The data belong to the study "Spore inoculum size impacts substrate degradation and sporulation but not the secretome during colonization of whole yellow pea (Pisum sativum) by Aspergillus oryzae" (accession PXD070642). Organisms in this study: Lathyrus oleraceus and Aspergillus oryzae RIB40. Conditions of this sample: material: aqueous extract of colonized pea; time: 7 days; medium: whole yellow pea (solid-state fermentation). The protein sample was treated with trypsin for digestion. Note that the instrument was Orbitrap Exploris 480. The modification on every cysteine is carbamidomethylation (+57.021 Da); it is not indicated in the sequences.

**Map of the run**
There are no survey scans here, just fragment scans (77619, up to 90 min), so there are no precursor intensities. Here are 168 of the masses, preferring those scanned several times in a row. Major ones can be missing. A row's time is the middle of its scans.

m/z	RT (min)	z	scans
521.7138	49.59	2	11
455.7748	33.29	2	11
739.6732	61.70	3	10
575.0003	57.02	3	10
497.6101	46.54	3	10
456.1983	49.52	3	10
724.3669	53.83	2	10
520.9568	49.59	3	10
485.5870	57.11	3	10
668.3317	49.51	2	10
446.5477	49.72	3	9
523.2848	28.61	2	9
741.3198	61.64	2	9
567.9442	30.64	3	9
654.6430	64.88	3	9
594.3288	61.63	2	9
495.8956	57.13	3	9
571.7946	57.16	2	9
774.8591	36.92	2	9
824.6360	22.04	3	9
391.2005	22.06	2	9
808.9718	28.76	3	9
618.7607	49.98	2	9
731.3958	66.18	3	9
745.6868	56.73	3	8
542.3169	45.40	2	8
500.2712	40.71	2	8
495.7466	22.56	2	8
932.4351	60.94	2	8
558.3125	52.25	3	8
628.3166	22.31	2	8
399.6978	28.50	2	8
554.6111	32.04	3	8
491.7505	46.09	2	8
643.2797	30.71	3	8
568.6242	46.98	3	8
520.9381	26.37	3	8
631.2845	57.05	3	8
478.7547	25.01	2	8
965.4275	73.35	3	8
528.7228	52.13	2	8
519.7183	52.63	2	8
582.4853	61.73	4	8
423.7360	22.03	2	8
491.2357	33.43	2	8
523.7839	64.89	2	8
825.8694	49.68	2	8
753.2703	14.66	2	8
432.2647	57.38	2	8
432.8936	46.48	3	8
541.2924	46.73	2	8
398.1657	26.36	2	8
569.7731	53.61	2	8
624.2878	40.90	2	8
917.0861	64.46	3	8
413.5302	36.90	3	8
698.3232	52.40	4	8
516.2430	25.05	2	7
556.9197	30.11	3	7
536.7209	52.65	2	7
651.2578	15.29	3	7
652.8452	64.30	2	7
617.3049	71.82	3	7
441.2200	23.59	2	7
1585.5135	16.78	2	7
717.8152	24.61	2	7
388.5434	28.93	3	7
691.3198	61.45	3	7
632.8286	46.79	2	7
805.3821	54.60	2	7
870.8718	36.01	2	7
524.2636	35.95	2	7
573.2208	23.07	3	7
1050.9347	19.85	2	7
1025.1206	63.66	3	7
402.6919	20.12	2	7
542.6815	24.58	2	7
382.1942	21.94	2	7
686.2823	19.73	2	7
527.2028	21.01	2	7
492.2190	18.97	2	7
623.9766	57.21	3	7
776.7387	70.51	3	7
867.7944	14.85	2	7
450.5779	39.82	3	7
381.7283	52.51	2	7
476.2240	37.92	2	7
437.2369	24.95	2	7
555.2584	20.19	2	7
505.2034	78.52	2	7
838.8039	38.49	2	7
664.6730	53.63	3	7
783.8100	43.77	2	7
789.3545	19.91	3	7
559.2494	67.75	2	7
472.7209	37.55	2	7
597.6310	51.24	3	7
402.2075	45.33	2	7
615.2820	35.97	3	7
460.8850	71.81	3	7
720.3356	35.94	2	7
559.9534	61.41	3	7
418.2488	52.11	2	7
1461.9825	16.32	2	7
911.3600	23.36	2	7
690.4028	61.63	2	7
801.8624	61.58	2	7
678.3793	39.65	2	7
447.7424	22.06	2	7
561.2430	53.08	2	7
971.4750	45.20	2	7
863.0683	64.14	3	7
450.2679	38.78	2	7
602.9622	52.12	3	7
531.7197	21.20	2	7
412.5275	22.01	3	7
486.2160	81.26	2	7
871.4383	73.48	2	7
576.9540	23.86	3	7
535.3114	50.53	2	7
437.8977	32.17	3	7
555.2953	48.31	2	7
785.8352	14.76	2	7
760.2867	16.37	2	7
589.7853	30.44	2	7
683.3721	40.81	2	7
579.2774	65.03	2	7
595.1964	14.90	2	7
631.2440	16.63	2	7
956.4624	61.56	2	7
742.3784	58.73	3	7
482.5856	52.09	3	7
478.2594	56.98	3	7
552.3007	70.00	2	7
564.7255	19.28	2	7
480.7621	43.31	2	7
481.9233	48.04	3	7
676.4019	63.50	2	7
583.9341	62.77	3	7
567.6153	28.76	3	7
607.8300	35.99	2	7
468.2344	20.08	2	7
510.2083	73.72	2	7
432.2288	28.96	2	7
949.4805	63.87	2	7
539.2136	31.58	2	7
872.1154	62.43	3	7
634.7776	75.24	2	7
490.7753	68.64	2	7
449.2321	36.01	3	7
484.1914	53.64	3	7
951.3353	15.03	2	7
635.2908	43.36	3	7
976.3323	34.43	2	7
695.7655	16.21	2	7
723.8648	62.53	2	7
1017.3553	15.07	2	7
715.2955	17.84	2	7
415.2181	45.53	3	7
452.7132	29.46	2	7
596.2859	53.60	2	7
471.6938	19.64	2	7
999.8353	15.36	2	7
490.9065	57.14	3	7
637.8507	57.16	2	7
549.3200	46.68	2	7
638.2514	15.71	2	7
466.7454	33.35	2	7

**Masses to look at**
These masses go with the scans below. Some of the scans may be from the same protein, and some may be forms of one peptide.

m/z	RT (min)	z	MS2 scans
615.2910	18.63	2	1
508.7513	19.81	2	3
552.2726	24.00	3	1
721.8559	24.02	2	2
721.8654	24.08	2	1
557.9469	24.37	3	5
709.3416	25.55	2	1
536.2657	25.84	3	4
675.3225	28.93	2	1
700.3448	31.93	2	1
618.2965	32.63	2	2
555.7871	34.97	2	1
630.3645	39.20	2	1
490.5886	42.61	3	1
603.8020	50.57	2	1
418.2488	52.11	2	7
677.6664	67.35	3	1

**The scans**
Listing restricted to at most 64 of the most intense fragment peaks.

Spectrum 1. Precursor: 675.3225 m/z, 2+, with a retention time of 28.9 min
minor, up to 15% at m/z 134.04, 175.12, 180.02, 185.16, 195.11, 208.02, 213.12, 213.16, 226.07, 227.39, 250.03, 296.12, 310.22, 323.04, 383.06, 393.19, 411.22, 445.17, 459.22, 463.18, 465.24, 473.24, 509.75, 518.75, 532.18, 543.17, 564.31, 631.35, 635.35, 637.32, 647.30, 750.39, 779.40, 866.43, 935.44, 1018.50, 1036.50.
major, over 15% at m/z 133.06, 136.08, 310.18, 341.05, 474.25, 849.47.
Interpretation: VEVHVASGSSTYN (0.99)
Source protein: DNA, SC003 (AO090003000935, Q2UK66)
Peak identities:
133.06: y1
296.12: y2
465.24: b4
564.31: b5
635.35: b6
779.40: b8
866.43: b9
310.18: b3-H2O
935.44: b10-H2O
1036.50: b11-H2O
518.75: b11-H2O++
136.08: imm(Y)

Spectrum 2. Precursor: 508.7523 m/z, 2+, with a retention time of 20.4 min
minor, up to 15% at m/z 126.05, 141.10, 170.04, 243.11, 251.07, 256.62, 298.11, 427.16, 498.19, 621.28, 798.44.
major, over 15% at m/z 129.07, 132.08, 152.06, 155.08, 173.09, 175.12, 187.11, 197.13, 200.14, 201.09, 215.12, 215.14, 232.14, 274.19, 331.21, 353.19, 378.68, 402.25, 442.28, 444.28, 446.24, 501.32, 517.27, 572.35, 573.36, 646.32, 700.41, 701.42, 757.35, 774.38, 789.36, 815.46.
Interpretation: EIQEAGDVR (0.60) or ELQENEVR (0.35)
The evidence is split between these peptides.
Source protein: DNA, SC103 (AO090103000465, Q2TXY5), if the peptide is right
Peak identities (top candidate):
175.12: y1
274.19: y2
446.24: y4
517.27: y5
646.32: y6
774.38: y7
757.35: y7-NH3
378.68: y7-H2O++
353.19: b3-H2O
215.14: a2

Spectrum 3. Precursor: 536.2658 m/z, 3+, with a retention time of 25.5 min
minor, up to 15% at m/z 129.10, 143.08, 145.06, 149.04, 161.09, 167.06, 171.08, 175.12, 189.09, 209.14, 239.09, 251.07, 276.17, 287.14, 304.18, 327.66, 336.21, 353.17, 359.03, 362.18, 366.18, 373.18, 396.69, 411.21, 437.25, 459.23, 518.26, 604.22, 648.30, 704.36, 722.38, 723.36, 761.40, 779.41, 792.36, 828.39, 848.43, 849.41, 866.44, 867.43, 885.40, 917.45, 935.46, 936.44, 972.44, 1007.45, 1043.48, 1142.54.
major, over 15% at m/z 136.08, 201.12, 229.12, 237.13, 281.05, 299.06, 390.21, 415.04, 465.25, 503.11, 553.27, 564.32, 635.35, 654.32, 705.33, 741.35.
Relative to scan 1, the neutral mass is about 257.15 Da heavier. Recurring here: scan 1's b4, b5, b6, b8 and b9. Moved by the same mass: that scan's y1 to 390.21 (y3 here), y2 to 553.27 (y4 here).
Interpretation: VEVHVASGSSTYNTR (0.99)
Source protein: DNA, SC003 (AO090003000935, Q2UK66)
Peak identities:
175.12: y1
276.17: y2
390.21: y3
553.27: y4
654.32: y5
327.66: y5++
741.35: y6
828.39: y7
885.40: y8
972.44: y9
1043.48: y10
1142.54: y11
229.12: b2
465.25: b4
564.32: b5
635.35: b6
722.38: b7
779.41: b8
866.44: b9
373.18: y3-NH3
362.18: y6-H2O++
761.40: b8-H2O
848.43: b9-H2O
935.46: b10-H2O
201.12: a2
437.25: a4
145.06: int(SG)
161.09: int(ST-CO)
171.08: int(ST-H2O)
189.09: int(ST)
209.14: int(VH-CO)
237.13: int(VH)
336.21: int(VHV)
366.18: int(EVH)
136.08: imm(Y)

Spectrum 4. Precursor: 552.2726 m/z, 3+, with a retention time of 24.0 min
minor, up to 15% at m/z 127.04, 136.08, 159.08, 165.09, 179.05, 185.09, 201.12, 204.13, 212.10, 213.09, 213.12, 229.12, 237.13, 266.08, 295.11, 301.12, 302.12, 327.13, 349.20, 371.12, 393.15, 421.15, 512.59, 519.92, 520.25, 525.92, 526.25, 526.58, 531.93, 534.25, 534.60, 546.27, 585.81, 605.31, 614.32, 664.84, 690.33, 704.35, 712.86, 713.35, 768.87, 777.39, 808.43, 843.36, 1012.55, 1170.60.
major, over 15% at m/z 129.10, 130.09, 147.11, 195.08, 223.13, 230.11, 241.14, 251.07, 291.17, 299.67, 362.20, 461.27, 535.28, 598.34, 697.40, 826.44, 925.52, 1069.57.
Interpretation: TQN[-17.0265]TGTGSVEVHVASGK (0.90)
Source protein: DNA, SC003 (AO090003000935, Q2UK66)
Peak identities:
147.11: y1
204.13: y2
291.17: y3
362.20: y4
461.27: y5
598.34: y6
299.67: y6++
697.40: y7
349.20: y7++
826.44: y8
925.52: y9
1012.55: y10
1069.57: y11
535.28: y11++
1170.60: y12
585.81: y12++
614.32: y13++
664.84: y14++
713.35: y15++
777.39: y16++
230.11: b2
327.13: b3
129.10: y1-H2O
130.09: y1-NH3
808.43: y8-H2O
605.31: y13-H2O++
704.35: y15-H2O++
768.87: y16-NH3++
212.10: b2-H2O
213.09: b2-NH3
546.27: parent-H2O+++
159.08: int(TG)
201.12: int(VE-CO)
229.12: int(VE)
237.13: int(VH)

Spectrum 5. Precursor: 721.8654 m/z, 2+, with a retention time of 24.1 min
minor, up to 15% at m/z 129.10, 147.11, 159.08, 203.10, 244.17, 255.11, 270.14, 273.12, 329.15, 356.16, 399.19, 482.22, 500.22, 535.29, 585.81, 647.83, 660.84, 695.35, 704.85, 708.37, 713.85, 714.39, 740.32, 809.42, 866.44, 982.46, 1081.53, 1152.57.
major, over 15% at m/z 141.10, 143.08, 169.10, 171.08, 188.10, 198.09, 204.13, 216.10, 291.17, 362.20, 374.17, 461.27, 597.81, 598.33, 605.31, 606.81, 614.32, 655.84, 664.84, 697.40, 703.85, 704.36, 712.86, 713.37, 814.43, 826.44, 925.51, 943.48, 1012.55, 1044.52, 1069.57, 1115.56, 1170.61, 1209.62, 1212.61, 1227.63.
Against scan 4, this peptide measures about 212.08 Da lighter. Shared peaks include scan 4's y9, y10, y11, y11++, y12, y12++, y13++ and y14++.
Interpretation: NTGTGSVEVHVASGK (0.99)
Source protein: DNA, SC003 (AO090003000935, Q2UK66)
Peak identities:
147.11: y1
204.13: y2
291.17: y3
362.20: y4
461.27: y5
598.33: y6
697.40: y7
826.44: y8
925.51: y9
1012.55: y10
1069.57: y11
535.29: y11++
1170.61: y12
585.81: y12++
1227.63: y13
614.32: y13++
664.84: y14++
216.10: b2
273.12: b3
374.17: b4
982.46: b10
1081.53: b11
1152.57: b12
129.10: y1-H2O
809.42: y8-NH3
1209.62: y13-H2O
605.31: y13-H2O++
655.84: y14-H2O++
198.09: b2-H2O
255.11: b3-H2O
356.16: b4-H2O
188.10: a2
712.86: parent-H2O++
159.08: int(TG)

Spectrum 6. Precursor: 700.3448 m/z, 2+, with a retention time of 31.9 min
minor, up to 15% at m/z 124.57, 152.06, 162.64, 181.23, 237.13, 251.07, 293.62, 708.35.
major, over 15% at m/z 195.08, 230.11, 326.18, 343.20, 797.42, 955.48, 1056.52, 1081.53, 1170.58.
Interpretation: TQNTGTGSVEVHVA (0.90)
Source protein: DNA, SC003 (AO090003000935, Q2UK66)
Peak identities:
326.18: y3
797.42: y8
955.48: y10
1056.52: y11
1170.58: y12
230.11: b2
237.13: int(VH)

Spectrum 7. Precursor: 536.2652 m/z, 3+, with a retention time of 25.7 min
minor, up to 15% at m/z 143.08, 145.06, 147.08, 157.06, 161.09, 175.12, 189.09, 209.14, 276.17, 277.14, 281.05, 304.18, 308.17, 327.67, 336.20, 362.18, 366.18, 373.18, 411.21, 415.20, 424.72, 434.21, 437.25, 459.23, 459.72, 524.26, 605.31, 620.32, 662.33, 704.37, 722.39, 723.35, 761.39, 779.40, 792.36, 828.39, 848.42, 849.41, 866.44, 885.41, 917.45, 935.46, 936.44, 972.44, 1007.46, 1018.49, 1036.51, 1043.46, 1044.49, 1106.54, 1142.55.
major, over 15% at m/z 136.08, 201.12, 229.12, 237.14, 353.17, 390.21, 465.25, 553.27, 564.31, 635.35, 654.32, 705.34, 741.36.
Same precursor as scan 3 and at about the same time. The peaks in common include that scan's y5, y5++, y6, y7, y8, y9, y10 and y11.
Interpretation: VEVHVASGSSTYNTR (0.99)
Source protein: DNA, SC003 (AO090003000935, Q2UK66)
Peak identities:
175.12: y1
276.17: y2
390.21: y3
553.27: y4
277.14: y4++
654.32: y5
327.67: y5++
741.36: y6
828.39: y7
885.41: y8
972.44: y9
1043.46: y10
1142.55: y11
229.12: b2
465.25: b4
564.31: b5
635.35: b6
722.39: b7
779.40: b8
866.44: b9
373.18: y3-NH3
723.35: y6-H2O
362.18: y6-H2O++
434.21: y8-H2O++
704.37: b7-H2O
761.39: b8-H2O
848.42: b9-H2O
424.72: b9-H2O++
935.46: b10-H2O
1036.51: b11-H2O
201.12: a2
437.25: a4
145.06: int(SG)
161.09: int(ST-CO)
189.09: int(ST)
209.14: int(VH-CO)
237.14: int(VH)
308.17: int(HVA)
336.20: int(VHV)
366.18: int(EVH)
136.08: imm(Y)

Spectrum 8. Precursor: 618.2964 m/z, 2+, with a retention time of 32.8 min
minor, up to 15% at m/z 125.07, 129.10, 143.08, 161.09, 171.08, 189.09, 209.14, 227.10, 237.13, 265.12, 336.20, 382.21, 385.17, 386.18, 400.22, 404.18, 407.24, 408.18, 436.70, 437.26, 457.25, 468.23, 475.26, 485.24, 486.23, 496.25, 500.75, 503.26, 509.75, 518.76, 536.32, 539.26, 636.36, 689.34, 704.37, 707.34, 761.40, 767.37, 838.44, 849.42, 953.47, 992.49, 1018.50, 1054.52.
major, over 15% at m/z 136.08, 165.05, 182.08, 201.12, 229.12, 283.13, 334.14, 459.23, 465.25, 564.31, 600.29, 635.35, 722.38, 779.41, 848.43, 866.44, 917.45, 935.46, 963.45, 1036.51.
Compared with scan 1, this peptide measures about 114.05 Da lighter. Recurring here: that scan's b4, b5, b6, b8 and b9.
Interpretation: VEVHVASGSSTY (0.99)
Source protein: DNA, SC003 (AO090003000935, Q2UK66)
Peak identities:
182.08: y1
283.13: y2
229.12: b2
465.25: b4
564.31: b5
635.35: b6
722.38: b7
779.41: b8
866.44: b9
953.47: b10
1054.52: b11
265.12: y2-H2O
704.37: b7-H2O
761.40: b8-H2O
848.43: b9-H2O
935.46: b10-H2O
468.23: b10-H2O++
1036.51: b11-H2O
518.76: b11-H2O++
201.12: a2
536.32: a5
838.44: a9
161.09: int(ST-CO)
171.08: int(ST-H2O)
189.09: int(ST)
209.14: int(VH-CO)
237.13: int(VH)
336.20: int(VHV)
407.24: int(VHVA)
136.08: imm(Y)

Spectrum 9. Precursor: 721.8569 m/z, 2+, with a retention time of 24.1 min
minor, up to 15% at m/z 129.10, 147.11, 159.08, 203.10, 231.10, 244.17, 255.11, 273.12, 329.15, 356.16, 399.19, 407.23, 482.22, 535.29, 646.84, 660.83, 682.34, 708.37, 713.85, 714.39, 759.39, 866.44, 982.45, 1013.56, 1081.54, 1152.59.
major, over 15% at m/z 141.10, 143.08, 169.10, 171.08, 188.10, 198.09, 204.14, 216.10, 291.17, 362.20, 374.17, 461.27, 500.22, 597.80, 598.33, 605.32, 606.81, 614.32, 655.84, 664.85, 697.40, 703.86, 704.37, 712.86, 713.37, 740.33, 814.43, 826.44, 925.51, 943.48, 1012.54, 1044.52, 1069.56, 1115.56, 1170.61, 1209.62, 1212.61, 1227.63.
The same precursor as scan 5 and at about the same time. Recurring here: that scan's y9, y10, y11, y11++, y12, y13, y13++ and y14++.
Interpretation: NTGTGSVEVHVASGK (0.90)
Source protein: DNA, SC003 (AO090003000935, Q2UK66)
Peak identities:
147.11: y1
204.14: y2
291.17: y3
362.20: y4
461.27: y5
598.33: y6
697.40: y7
826.44: y8
925.51: y9
1012.54: y10
1069.56: y11
535.29: y11++
1170.61: y12
1227.63: y13
614.32: y13++
664.85: y14++
216.10: b2
273.12: b3
374.17: b4
982.45: b10
1081.54: b11
129.10: y1-H2O
1152.59: y12-H2O
1209.62: y13-H2O
605.32: y13-H2O++
655.84: y14-H2O++
198.09: b2-H2O
255.11: b3-H2O
356.16: b4-H2O
188.10: a2
712.86: parent-H2O++
159.08: int(TG)

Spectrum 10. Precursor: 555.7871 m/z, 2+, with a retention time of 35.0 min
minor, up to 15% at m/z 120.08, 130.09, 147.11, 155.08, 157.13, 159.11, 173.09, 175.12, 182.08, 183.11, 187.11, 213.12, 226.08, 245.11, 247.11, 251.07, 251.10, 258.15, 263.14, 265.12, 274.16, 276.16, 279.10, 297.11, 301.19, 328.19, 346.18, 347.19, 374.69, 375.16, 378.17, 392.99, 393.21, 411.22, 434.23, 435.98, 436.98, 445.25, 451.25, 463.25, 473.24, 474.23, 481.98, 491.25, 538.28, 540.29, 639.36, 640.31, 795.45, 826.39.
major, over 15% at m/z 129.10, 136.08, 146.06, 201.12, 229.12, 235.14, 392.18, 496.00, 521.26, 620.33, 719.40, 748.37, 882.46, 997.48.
Interpretation: LDYVVSSAEK (0.99)
Source protein: Probable mannan endo-1,4-beta-mannosidase A (manA, Q2TXJ2)
Peak identities:
147.11: y1
276.16: y2
347.19: y3
434.23: y4
521.26: y5
620.33: y6
719.40: y7
882.46: y8
997.48: y9
229.12: b2
392.18: b3
491.25: b4
129.10: y1-H2O
130.09: y1-NH3
258.15: y2-H2O
473.24: b4-H2O
201.12: a2
159.11: int(VS-CO)
187.11: int(VS)
235.14: int(YV-CO)
251.10: int(DY-CO)
263.14: int(YV)
279.10: int(DY)
378.17: int(DYV)
136.08: imm(Y)

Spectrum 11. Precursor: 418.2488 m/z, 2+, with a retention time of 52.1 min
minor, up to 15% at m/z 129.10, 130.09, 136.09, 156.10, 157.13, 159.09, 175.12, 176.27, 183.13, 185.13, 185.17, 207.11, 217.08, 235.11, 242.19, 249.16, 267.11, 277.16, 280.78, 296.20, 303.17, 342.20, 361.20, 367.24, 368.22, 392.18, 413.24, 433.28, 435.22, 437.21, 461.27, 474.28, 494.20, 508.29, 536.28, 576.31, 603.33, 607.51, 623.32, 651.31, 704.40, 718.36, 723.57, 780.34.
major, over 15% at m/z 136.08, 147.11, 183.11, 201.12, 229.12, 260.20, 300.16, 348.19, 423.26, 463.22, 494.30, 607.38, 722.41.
Interpretation: LDLAYIK (0.99)
Source protein: DNA, SC003 (AO090003000935, Q2UK66)
Peak identities:
147.11: y1
260.20: y2
423.26: y3
494.30: y4
607.38: y5
722.41: y6
229.12: b2
342.20: b3
413.24: b4
576.31: b5
129.10: y1-H2O
130.09: y1-NH3
242.19: y2-H2O
704.40: y6-H2O
201.12: a2
157.13: int(LA-CO)
185.13: int(LA)
207.11: int(AY-CO)
235.11: int(AY)
249.16: int(YI-CO)
277.16: int(YI)
300.16: int(DLA)
348.19: int(LAY)
463.22: int(DLAY)
136.08: imm(Y)
Probably co-isolated: HELGVDEIWR/3 at m/z 418.55, with y1 175.12, b2 267.11, y2 361.20, b4 437.21, y3 474.28, b5 536.28, b6 651.31, y5 718.36

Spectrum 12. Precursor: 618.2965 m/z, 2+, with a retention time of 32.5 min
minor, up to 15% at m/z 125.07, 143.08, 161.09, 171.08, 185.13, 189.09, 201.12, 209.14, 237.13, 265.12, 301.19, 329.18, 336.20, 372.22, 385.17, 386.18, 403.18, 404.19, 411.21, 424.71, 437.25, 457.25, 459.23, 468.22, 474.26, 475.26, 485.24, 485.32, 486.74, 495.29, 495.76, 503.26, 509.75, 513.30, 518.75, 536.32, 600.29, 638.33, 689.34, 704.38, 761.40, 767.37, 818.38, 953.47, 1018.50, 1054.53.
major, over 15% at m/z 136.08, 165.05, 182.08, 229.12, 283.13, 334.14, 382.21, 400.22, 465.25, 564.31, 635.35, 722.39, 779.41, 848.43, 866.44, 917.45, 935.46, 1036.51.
Same precursor as scan 8 and at about the same time. The peaks in common include scan 8's b6, b7, b8, b9, b10, b11, y1 and y2.
Interpretation: VEVHVASGSSTY (0.99)
Source protein: DNA, SC003 (AO090003000935, Q2UK66)
Peak identities:
182.08: y1
283.13: y2
229.12: b2
465.25: b4
564.31: b5
635.35: b6
722.39: b7
779.41: b8
866.44: b9
953.47: b10
1054.53: b11
265.12: y2-H2O
704.38: b7-H2O
761.40: b8-H2O
848.43: b9-H2O
935.46: b10-H2O
1036.51: b11-H2O
518.75: b11-H2O++
201.12: a2
437.25: a4
536.32: a5
161.09: int(ST-CO)
171.08: int(ST-H2O)
189.09: int(ST)
209.14: int(VH-CO)
237.13: int(VH)
336.20: int(VHV)
136.08: imm(Y)

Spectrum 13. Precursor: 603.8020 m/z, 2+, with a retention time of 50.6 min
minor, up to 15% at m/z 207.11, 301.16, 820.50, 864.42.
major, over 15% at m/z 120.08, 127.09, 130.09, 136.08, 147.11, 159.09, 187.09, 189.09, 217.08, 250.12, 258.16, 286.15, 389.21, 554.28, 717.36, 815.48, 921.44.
Interpretation: VWGFNDVNQK (0.99)
Source protein: Probable mannan endo-1,4-beta-mannosidase A (manA, Q2TXJ2)
Peak identities:
147.11: y1
389.21: y3
717.36: y6
864.42: y7
921.44: y8
286.15: b2
130.09: y1-NH3
258.16: a2
120.08: imm(F)
159.09: imm(W)

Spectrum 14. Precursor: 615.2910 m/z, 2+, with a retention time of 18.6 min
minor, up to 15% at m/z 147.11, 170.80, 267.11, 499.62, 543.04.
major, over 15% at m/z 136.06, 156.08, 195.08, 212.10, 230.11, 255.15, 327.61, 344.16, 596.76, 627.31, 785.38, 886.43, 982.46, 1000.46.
Against scan 6, this peptide measures about 170.11 Da lighter. Recurring here: that scan's b2. Moved by the same mass: scan 6's y3 to 156.08 (y1 here), y8 to 627.31 (y6 here), y10 to 785.38 (y8 here), y12 to 1000.46 (y10 here).
Interpretation: TQNTGTGSVEVH (0.99)
Source protein: DNA, SC003 (AO090003000935, Q2UK66)
Peak identities:
156.08: y1
255.15: y2
627.31: y6
785.38: y8
886.43: y9
1000.46: y10
230.11: b2
344.16: b3
982.46: y10-H2O
212.10: b2-H2O

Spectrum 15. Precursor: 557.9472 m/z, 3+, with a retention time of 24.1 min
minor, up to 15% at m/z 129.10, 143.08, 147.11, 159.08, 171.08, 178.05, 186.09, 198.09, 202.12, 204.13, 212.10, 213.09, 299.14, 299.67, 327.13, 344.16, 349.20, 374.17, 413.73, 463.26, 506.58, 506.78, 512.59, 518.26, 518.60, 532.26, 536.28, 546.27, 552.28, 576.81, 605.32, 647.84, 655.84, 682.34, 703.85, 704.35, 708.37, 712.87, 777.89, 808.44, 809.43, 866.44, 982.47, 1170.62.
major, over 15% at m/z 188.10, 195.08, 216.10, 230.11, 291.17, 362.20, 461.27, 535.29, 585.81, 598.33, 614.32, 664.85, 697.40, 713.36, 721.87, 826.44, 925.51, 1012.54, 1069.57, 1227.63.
Relative to scan 4, the neutral mass is about 17.02 Da heavier. The peaks in common include that scan's y9, y10, y11, y11++, y12, y12++, y13++ and y14++. Shifted by that mass, divided by the ion's charge: that scan's b3 to 344.16, y15++ to 721.87.
Interpretation: TQNTGTGSVEVHVASGK (0.99)
Source protein: DNA, SC003 (AO090003000935, Q2UK66)
Peak identities:
147.11: y1
204.13: y2
291.17: y3
362.20: y4
461.27: y5
598.33: y6
299.67: y6++
697.40: y7
349.20: y7++
826.44: y8
413.73: y8++
925.51: y9
463.26: y9++
1012.54: y10
506.78: y10++
1069.57: y11
535.29: y11++
1170.62: y12
585.81: y12++
1227.63: y13
614.32: y13++
664.85: y14++
721.87: y15++
230.11: b2
344.16: b3
129.10: y1-H2O
808.44: y8-H2O
576.81: y12-H2O++
605.32: y13-H2O++
655.84: y14-H2O++
712.87: y15-H2O++
713.36: y15-NH3++
212.10: b2-H2O
213.09: b2-NH3
327.13: b3-NH3
682.34: b14-H2O++
202.12: a2
159.08: int(TG)
188.10: int(NT-CO)
198.09: int(NT-H2O)
216.10: int(NT)
374.17: int(NTGT)

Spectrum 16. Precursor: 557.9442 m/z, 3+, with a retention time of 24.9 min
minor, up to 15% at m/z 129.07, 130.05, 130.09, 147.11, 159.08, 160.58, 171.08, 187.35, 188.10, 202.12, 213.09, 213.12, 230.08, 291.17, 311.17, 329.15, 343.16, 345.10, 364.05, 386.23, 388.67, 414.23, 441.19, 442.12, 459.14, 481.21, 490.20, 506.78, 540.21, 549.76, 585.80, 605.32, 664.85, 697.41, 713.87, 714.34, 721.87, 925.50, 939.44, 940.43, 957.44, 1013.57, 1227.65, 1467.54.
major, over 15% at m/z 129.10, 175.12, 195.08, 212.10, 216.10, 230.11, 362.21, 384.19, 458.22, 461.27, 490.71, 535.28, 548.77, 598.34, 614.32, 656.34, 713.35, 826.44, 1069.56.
Same precursor as scan 15. Recurring here: that scan's y10++, y11, y11++, y12++, y13, y13++, y14++ and y15++.
Interpretation: TQNTGTGSVEVHVASGK (0.90)
Source protein: DNA, SC003 (AO090003000935, Q2UK66)
Peak identities:
147.11: y1
291.17: y3
362.21: y4
461.27: y5
598.34: y6
697.41: y7
826.44: y8
925.50: y9
506.78: y10++
1069.56: y11
535.28: y11++
585.80: y12++
1227.65: y13
614.32: y13++
664.85: y14++
721.87: y15++
230.11: b2
129.10: y1-H2O
130.09: y1-NH3
605.32: y13-H2O++
656.34: y14-NH3++
713.35: y15-NH3++
212.10: b2-H2O
213.09: b2-NH3
957.44: b10-H2O
202.12: a2
159.08: int(TG)
188.10: int(NT-CO)
216.10: int(NT)

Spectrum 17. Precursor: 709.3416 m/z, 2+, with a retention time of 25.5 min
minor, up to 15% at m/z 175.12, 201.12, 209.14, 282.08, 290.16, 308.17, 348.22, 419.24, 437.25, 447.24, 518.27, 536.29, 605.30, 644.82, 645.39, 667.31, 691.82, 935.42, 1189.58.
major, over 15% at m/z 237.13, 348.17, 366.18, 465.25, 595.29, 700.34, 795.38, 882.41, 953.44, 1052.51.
Interpretation: EVHVASGASNYQR (0.99)
Source protein: DNA, SC003 (AO090003000935, Q2UK66)
Peak identities:
175.12: y1
667.31: y5
795.38: y7
882.41: y8
953.44: y9
1052.51: y10
1189.58: y11
595.29: y11++
644.82: y12++
366.18: b3
465.25: b4
536.29: b5
348.17: b3-H2O
447.24: b4-H2O
518.27: b5-H2O
605.30: b6-H2O
935.42: b10-NH3
201.12: a2
437.25: a4
700.34: parent-H2O++
209.14: int(VH-CO)
237.13: int(VH)
308.17: int(HVA)

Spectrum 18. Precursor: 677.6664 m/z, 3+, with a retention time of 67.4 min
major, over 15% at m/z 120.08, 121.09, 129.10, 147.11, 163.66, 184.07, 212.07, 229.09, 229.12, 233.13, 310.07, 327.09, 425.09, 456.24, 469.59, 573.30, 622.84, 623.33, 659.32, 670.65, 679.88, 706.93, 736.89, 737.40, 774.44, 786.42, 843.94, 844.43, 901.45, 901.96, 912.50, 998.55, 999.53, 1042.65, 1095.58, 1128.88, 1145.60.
Interpretation: NNDDVDLVFSHLQESGLK picked at isotope +1 (0.99)
Source protein: Probable mannan endo-1,4-beta-mannosidase A (manA, Q2TXJ2)
Peak identities:
147.11: y1
774.44: y7
456.24: y8++
1145.60: y10
573.30: y10++
622.84: y11++
736.89: y13++
786.42: y14++
843.94: y15++
901.45: y16++
229.09: b2
129.10: y1-H2O
212.07: b2-NH3
327.09: b3-NH3
120.08: imm(F)
901.96: y16++ isotope

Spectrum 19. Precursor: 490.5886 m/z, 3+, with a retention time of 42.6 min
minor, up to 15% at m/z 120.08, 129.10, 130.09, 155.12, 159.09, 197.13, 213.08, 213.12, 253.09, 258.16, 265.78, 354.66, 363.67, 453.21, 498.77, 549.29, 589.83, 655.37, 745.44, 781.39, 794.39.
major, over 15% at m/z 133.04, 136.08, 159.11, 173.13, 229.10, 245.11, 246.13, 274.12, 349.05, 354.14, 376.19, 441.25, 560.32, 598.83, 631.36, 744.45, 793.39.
Interpretation: CLVTDHIAAINSR (0.99)
Source protein: Probable mannan endo-1,4-beta-mannosidase A (manA, Q2TXJ2)
Peak identities:
376.19: y3
560.32: y5
631.36: y6
744.45: y7
441.25: y8++
498.77: y9++
549.29: y10++
598.83: y11++
655.37: y12++
274.12: b2
363.67: b6++
589.83: y11-H2O++
354.66: b6-H2O++
133.04: a1
246.13: a2
253.09: int(DH)
354.14: int(TDH)

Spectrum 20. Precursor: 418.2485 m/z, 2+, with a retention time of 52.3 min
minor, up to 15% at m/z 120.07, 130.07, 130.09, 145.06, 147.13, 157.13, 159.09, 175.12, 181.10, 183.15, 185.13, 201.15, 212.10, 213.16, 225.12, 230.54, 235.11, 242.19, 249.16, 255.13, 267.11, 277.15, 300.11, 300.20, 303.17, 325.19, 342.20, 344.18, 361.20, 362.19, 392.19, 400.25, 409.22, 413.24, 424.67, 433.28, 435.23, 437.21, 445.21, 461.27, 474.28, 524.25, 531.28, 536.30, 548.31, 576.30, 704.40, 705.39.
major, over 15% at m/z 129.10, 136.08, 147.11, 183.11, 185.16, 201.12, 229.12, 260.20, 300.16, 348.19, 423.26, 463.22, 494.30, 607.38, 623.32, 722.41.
The same precursor as scan 11 and at about the same time. Recurring here: that scan's b4, b5, y1, y2, y3, y4, y5 and y6.
Interpretation: LDLAYIK (0.99)
Source protein: DNA, SC003 (AO090003000935, Q2UK66)
Peak identities:
147.11: y1
260.20: y2
423.26: y3
494.30: y4
607.38: y5
722.41: y6
229.12: b2
342.20: b3
413.24: b4
576.30: b5
129.10: y1-H2O
130.09: y1-NH3
242.19: y2-H2O
704.40: y6-H2O
201.12: a2
548.31: a5
157.13: int(LA-CO)
185.13: int(LA)
235.11: int(AY)
249.16: int(YI-CO)
277.15: int(YI)
300.16: int(DLA)
348.19: int(LAY)
463.22: int(DLAY)
136.08: imm(Y)

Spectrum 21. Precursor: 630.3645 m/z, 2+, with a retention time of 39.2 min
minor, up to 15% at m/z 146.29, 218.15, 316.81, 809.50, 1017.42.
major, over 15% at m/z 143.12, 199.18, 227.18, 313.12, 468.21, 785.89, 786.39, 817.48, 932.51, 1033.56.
Interpretation: LITDTAQVTVAK (0.90)
Source protein: DNA, SC138 (AO090138000132, Q2U1R1)
Peak identities:
218.15: y2
817.48: y8
932.51: y9
1033.56: y10
227.18: b2
199.18: a2

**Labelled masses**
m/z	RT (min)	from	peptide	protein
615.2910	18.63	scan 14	TQNTGTGSVEVH	DNA, SC003 (Q2UK66)
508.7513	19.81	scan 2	EIQEAGDVR (uncertain)	DNA, SC103 (Q2TXY5), if the peptide is right
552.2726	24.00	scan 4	TQN[-17.0265]TGTGSVEVHVASGK	DNA, SC003 (Q2UK66)
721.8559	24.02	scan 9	NTGTGSVEVHVASGK	DNA, SC003 (Q2UK66)
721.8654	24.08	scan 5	NTGTGSVEVHVASGK	DNA, SC003 (Q2UK66)
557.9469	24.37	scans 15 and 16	TQNTGTGSVEVHVASGK	DNA, SC003 (Q2UK66)
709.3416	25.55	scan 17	EVHVASGASNYQR	DNA, SC003 (Q2UK66)
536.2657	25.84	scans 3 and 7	VEVHVASGSSTYNTR	DNA, SC003 (Q2UK66)
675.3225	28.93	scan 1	VEVHVASGSSTYN	DNA, SC003 (Q2UK66)
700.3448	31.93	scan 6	TQNTGTGSVEVHVA	DNA, SC003 (Q2UK66)
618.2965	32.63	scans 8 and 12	VEVHVASGSSTY	DNA, SC003 (Q2UK66)
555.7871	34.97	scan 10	LDYVVSSAEK	manA
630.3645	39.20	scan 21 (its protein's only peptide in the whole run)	LITDTAQVTVAK	DNA, SC138 (Q2U1R1) (rests on one peptide)
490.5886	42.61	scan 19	CLVTDHIAAINSR	manA
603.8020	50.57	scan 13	VWGFNDVNQK	manA
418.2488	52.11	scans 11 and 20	LDLAYIK	DNA, SC003 (Q2UK66)
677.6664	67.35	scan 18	NNDDVDLVFSHLQESGLK picked at isotope +1	manA

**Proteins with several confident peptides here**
- Scans 1, 3, 4, 5, 6, 7, 8, 9, 11, 12, 14, 15, 16, 17 and 20: 9 peptides of DNA, SC003 (AO090003000935, Q2UK66). These scans cover residues 188-200, 228-234, 243-257 and 291-307 of its 308 residues.
- Scans 10, 13, 18 and 19: 4 peptides of Probable mannan endo-1,4-beta-mannosidase A (manA, Q2TXJ2). These scans cover residues 73-90, 94-103, 131-140 and 373-385 of its 386 residues.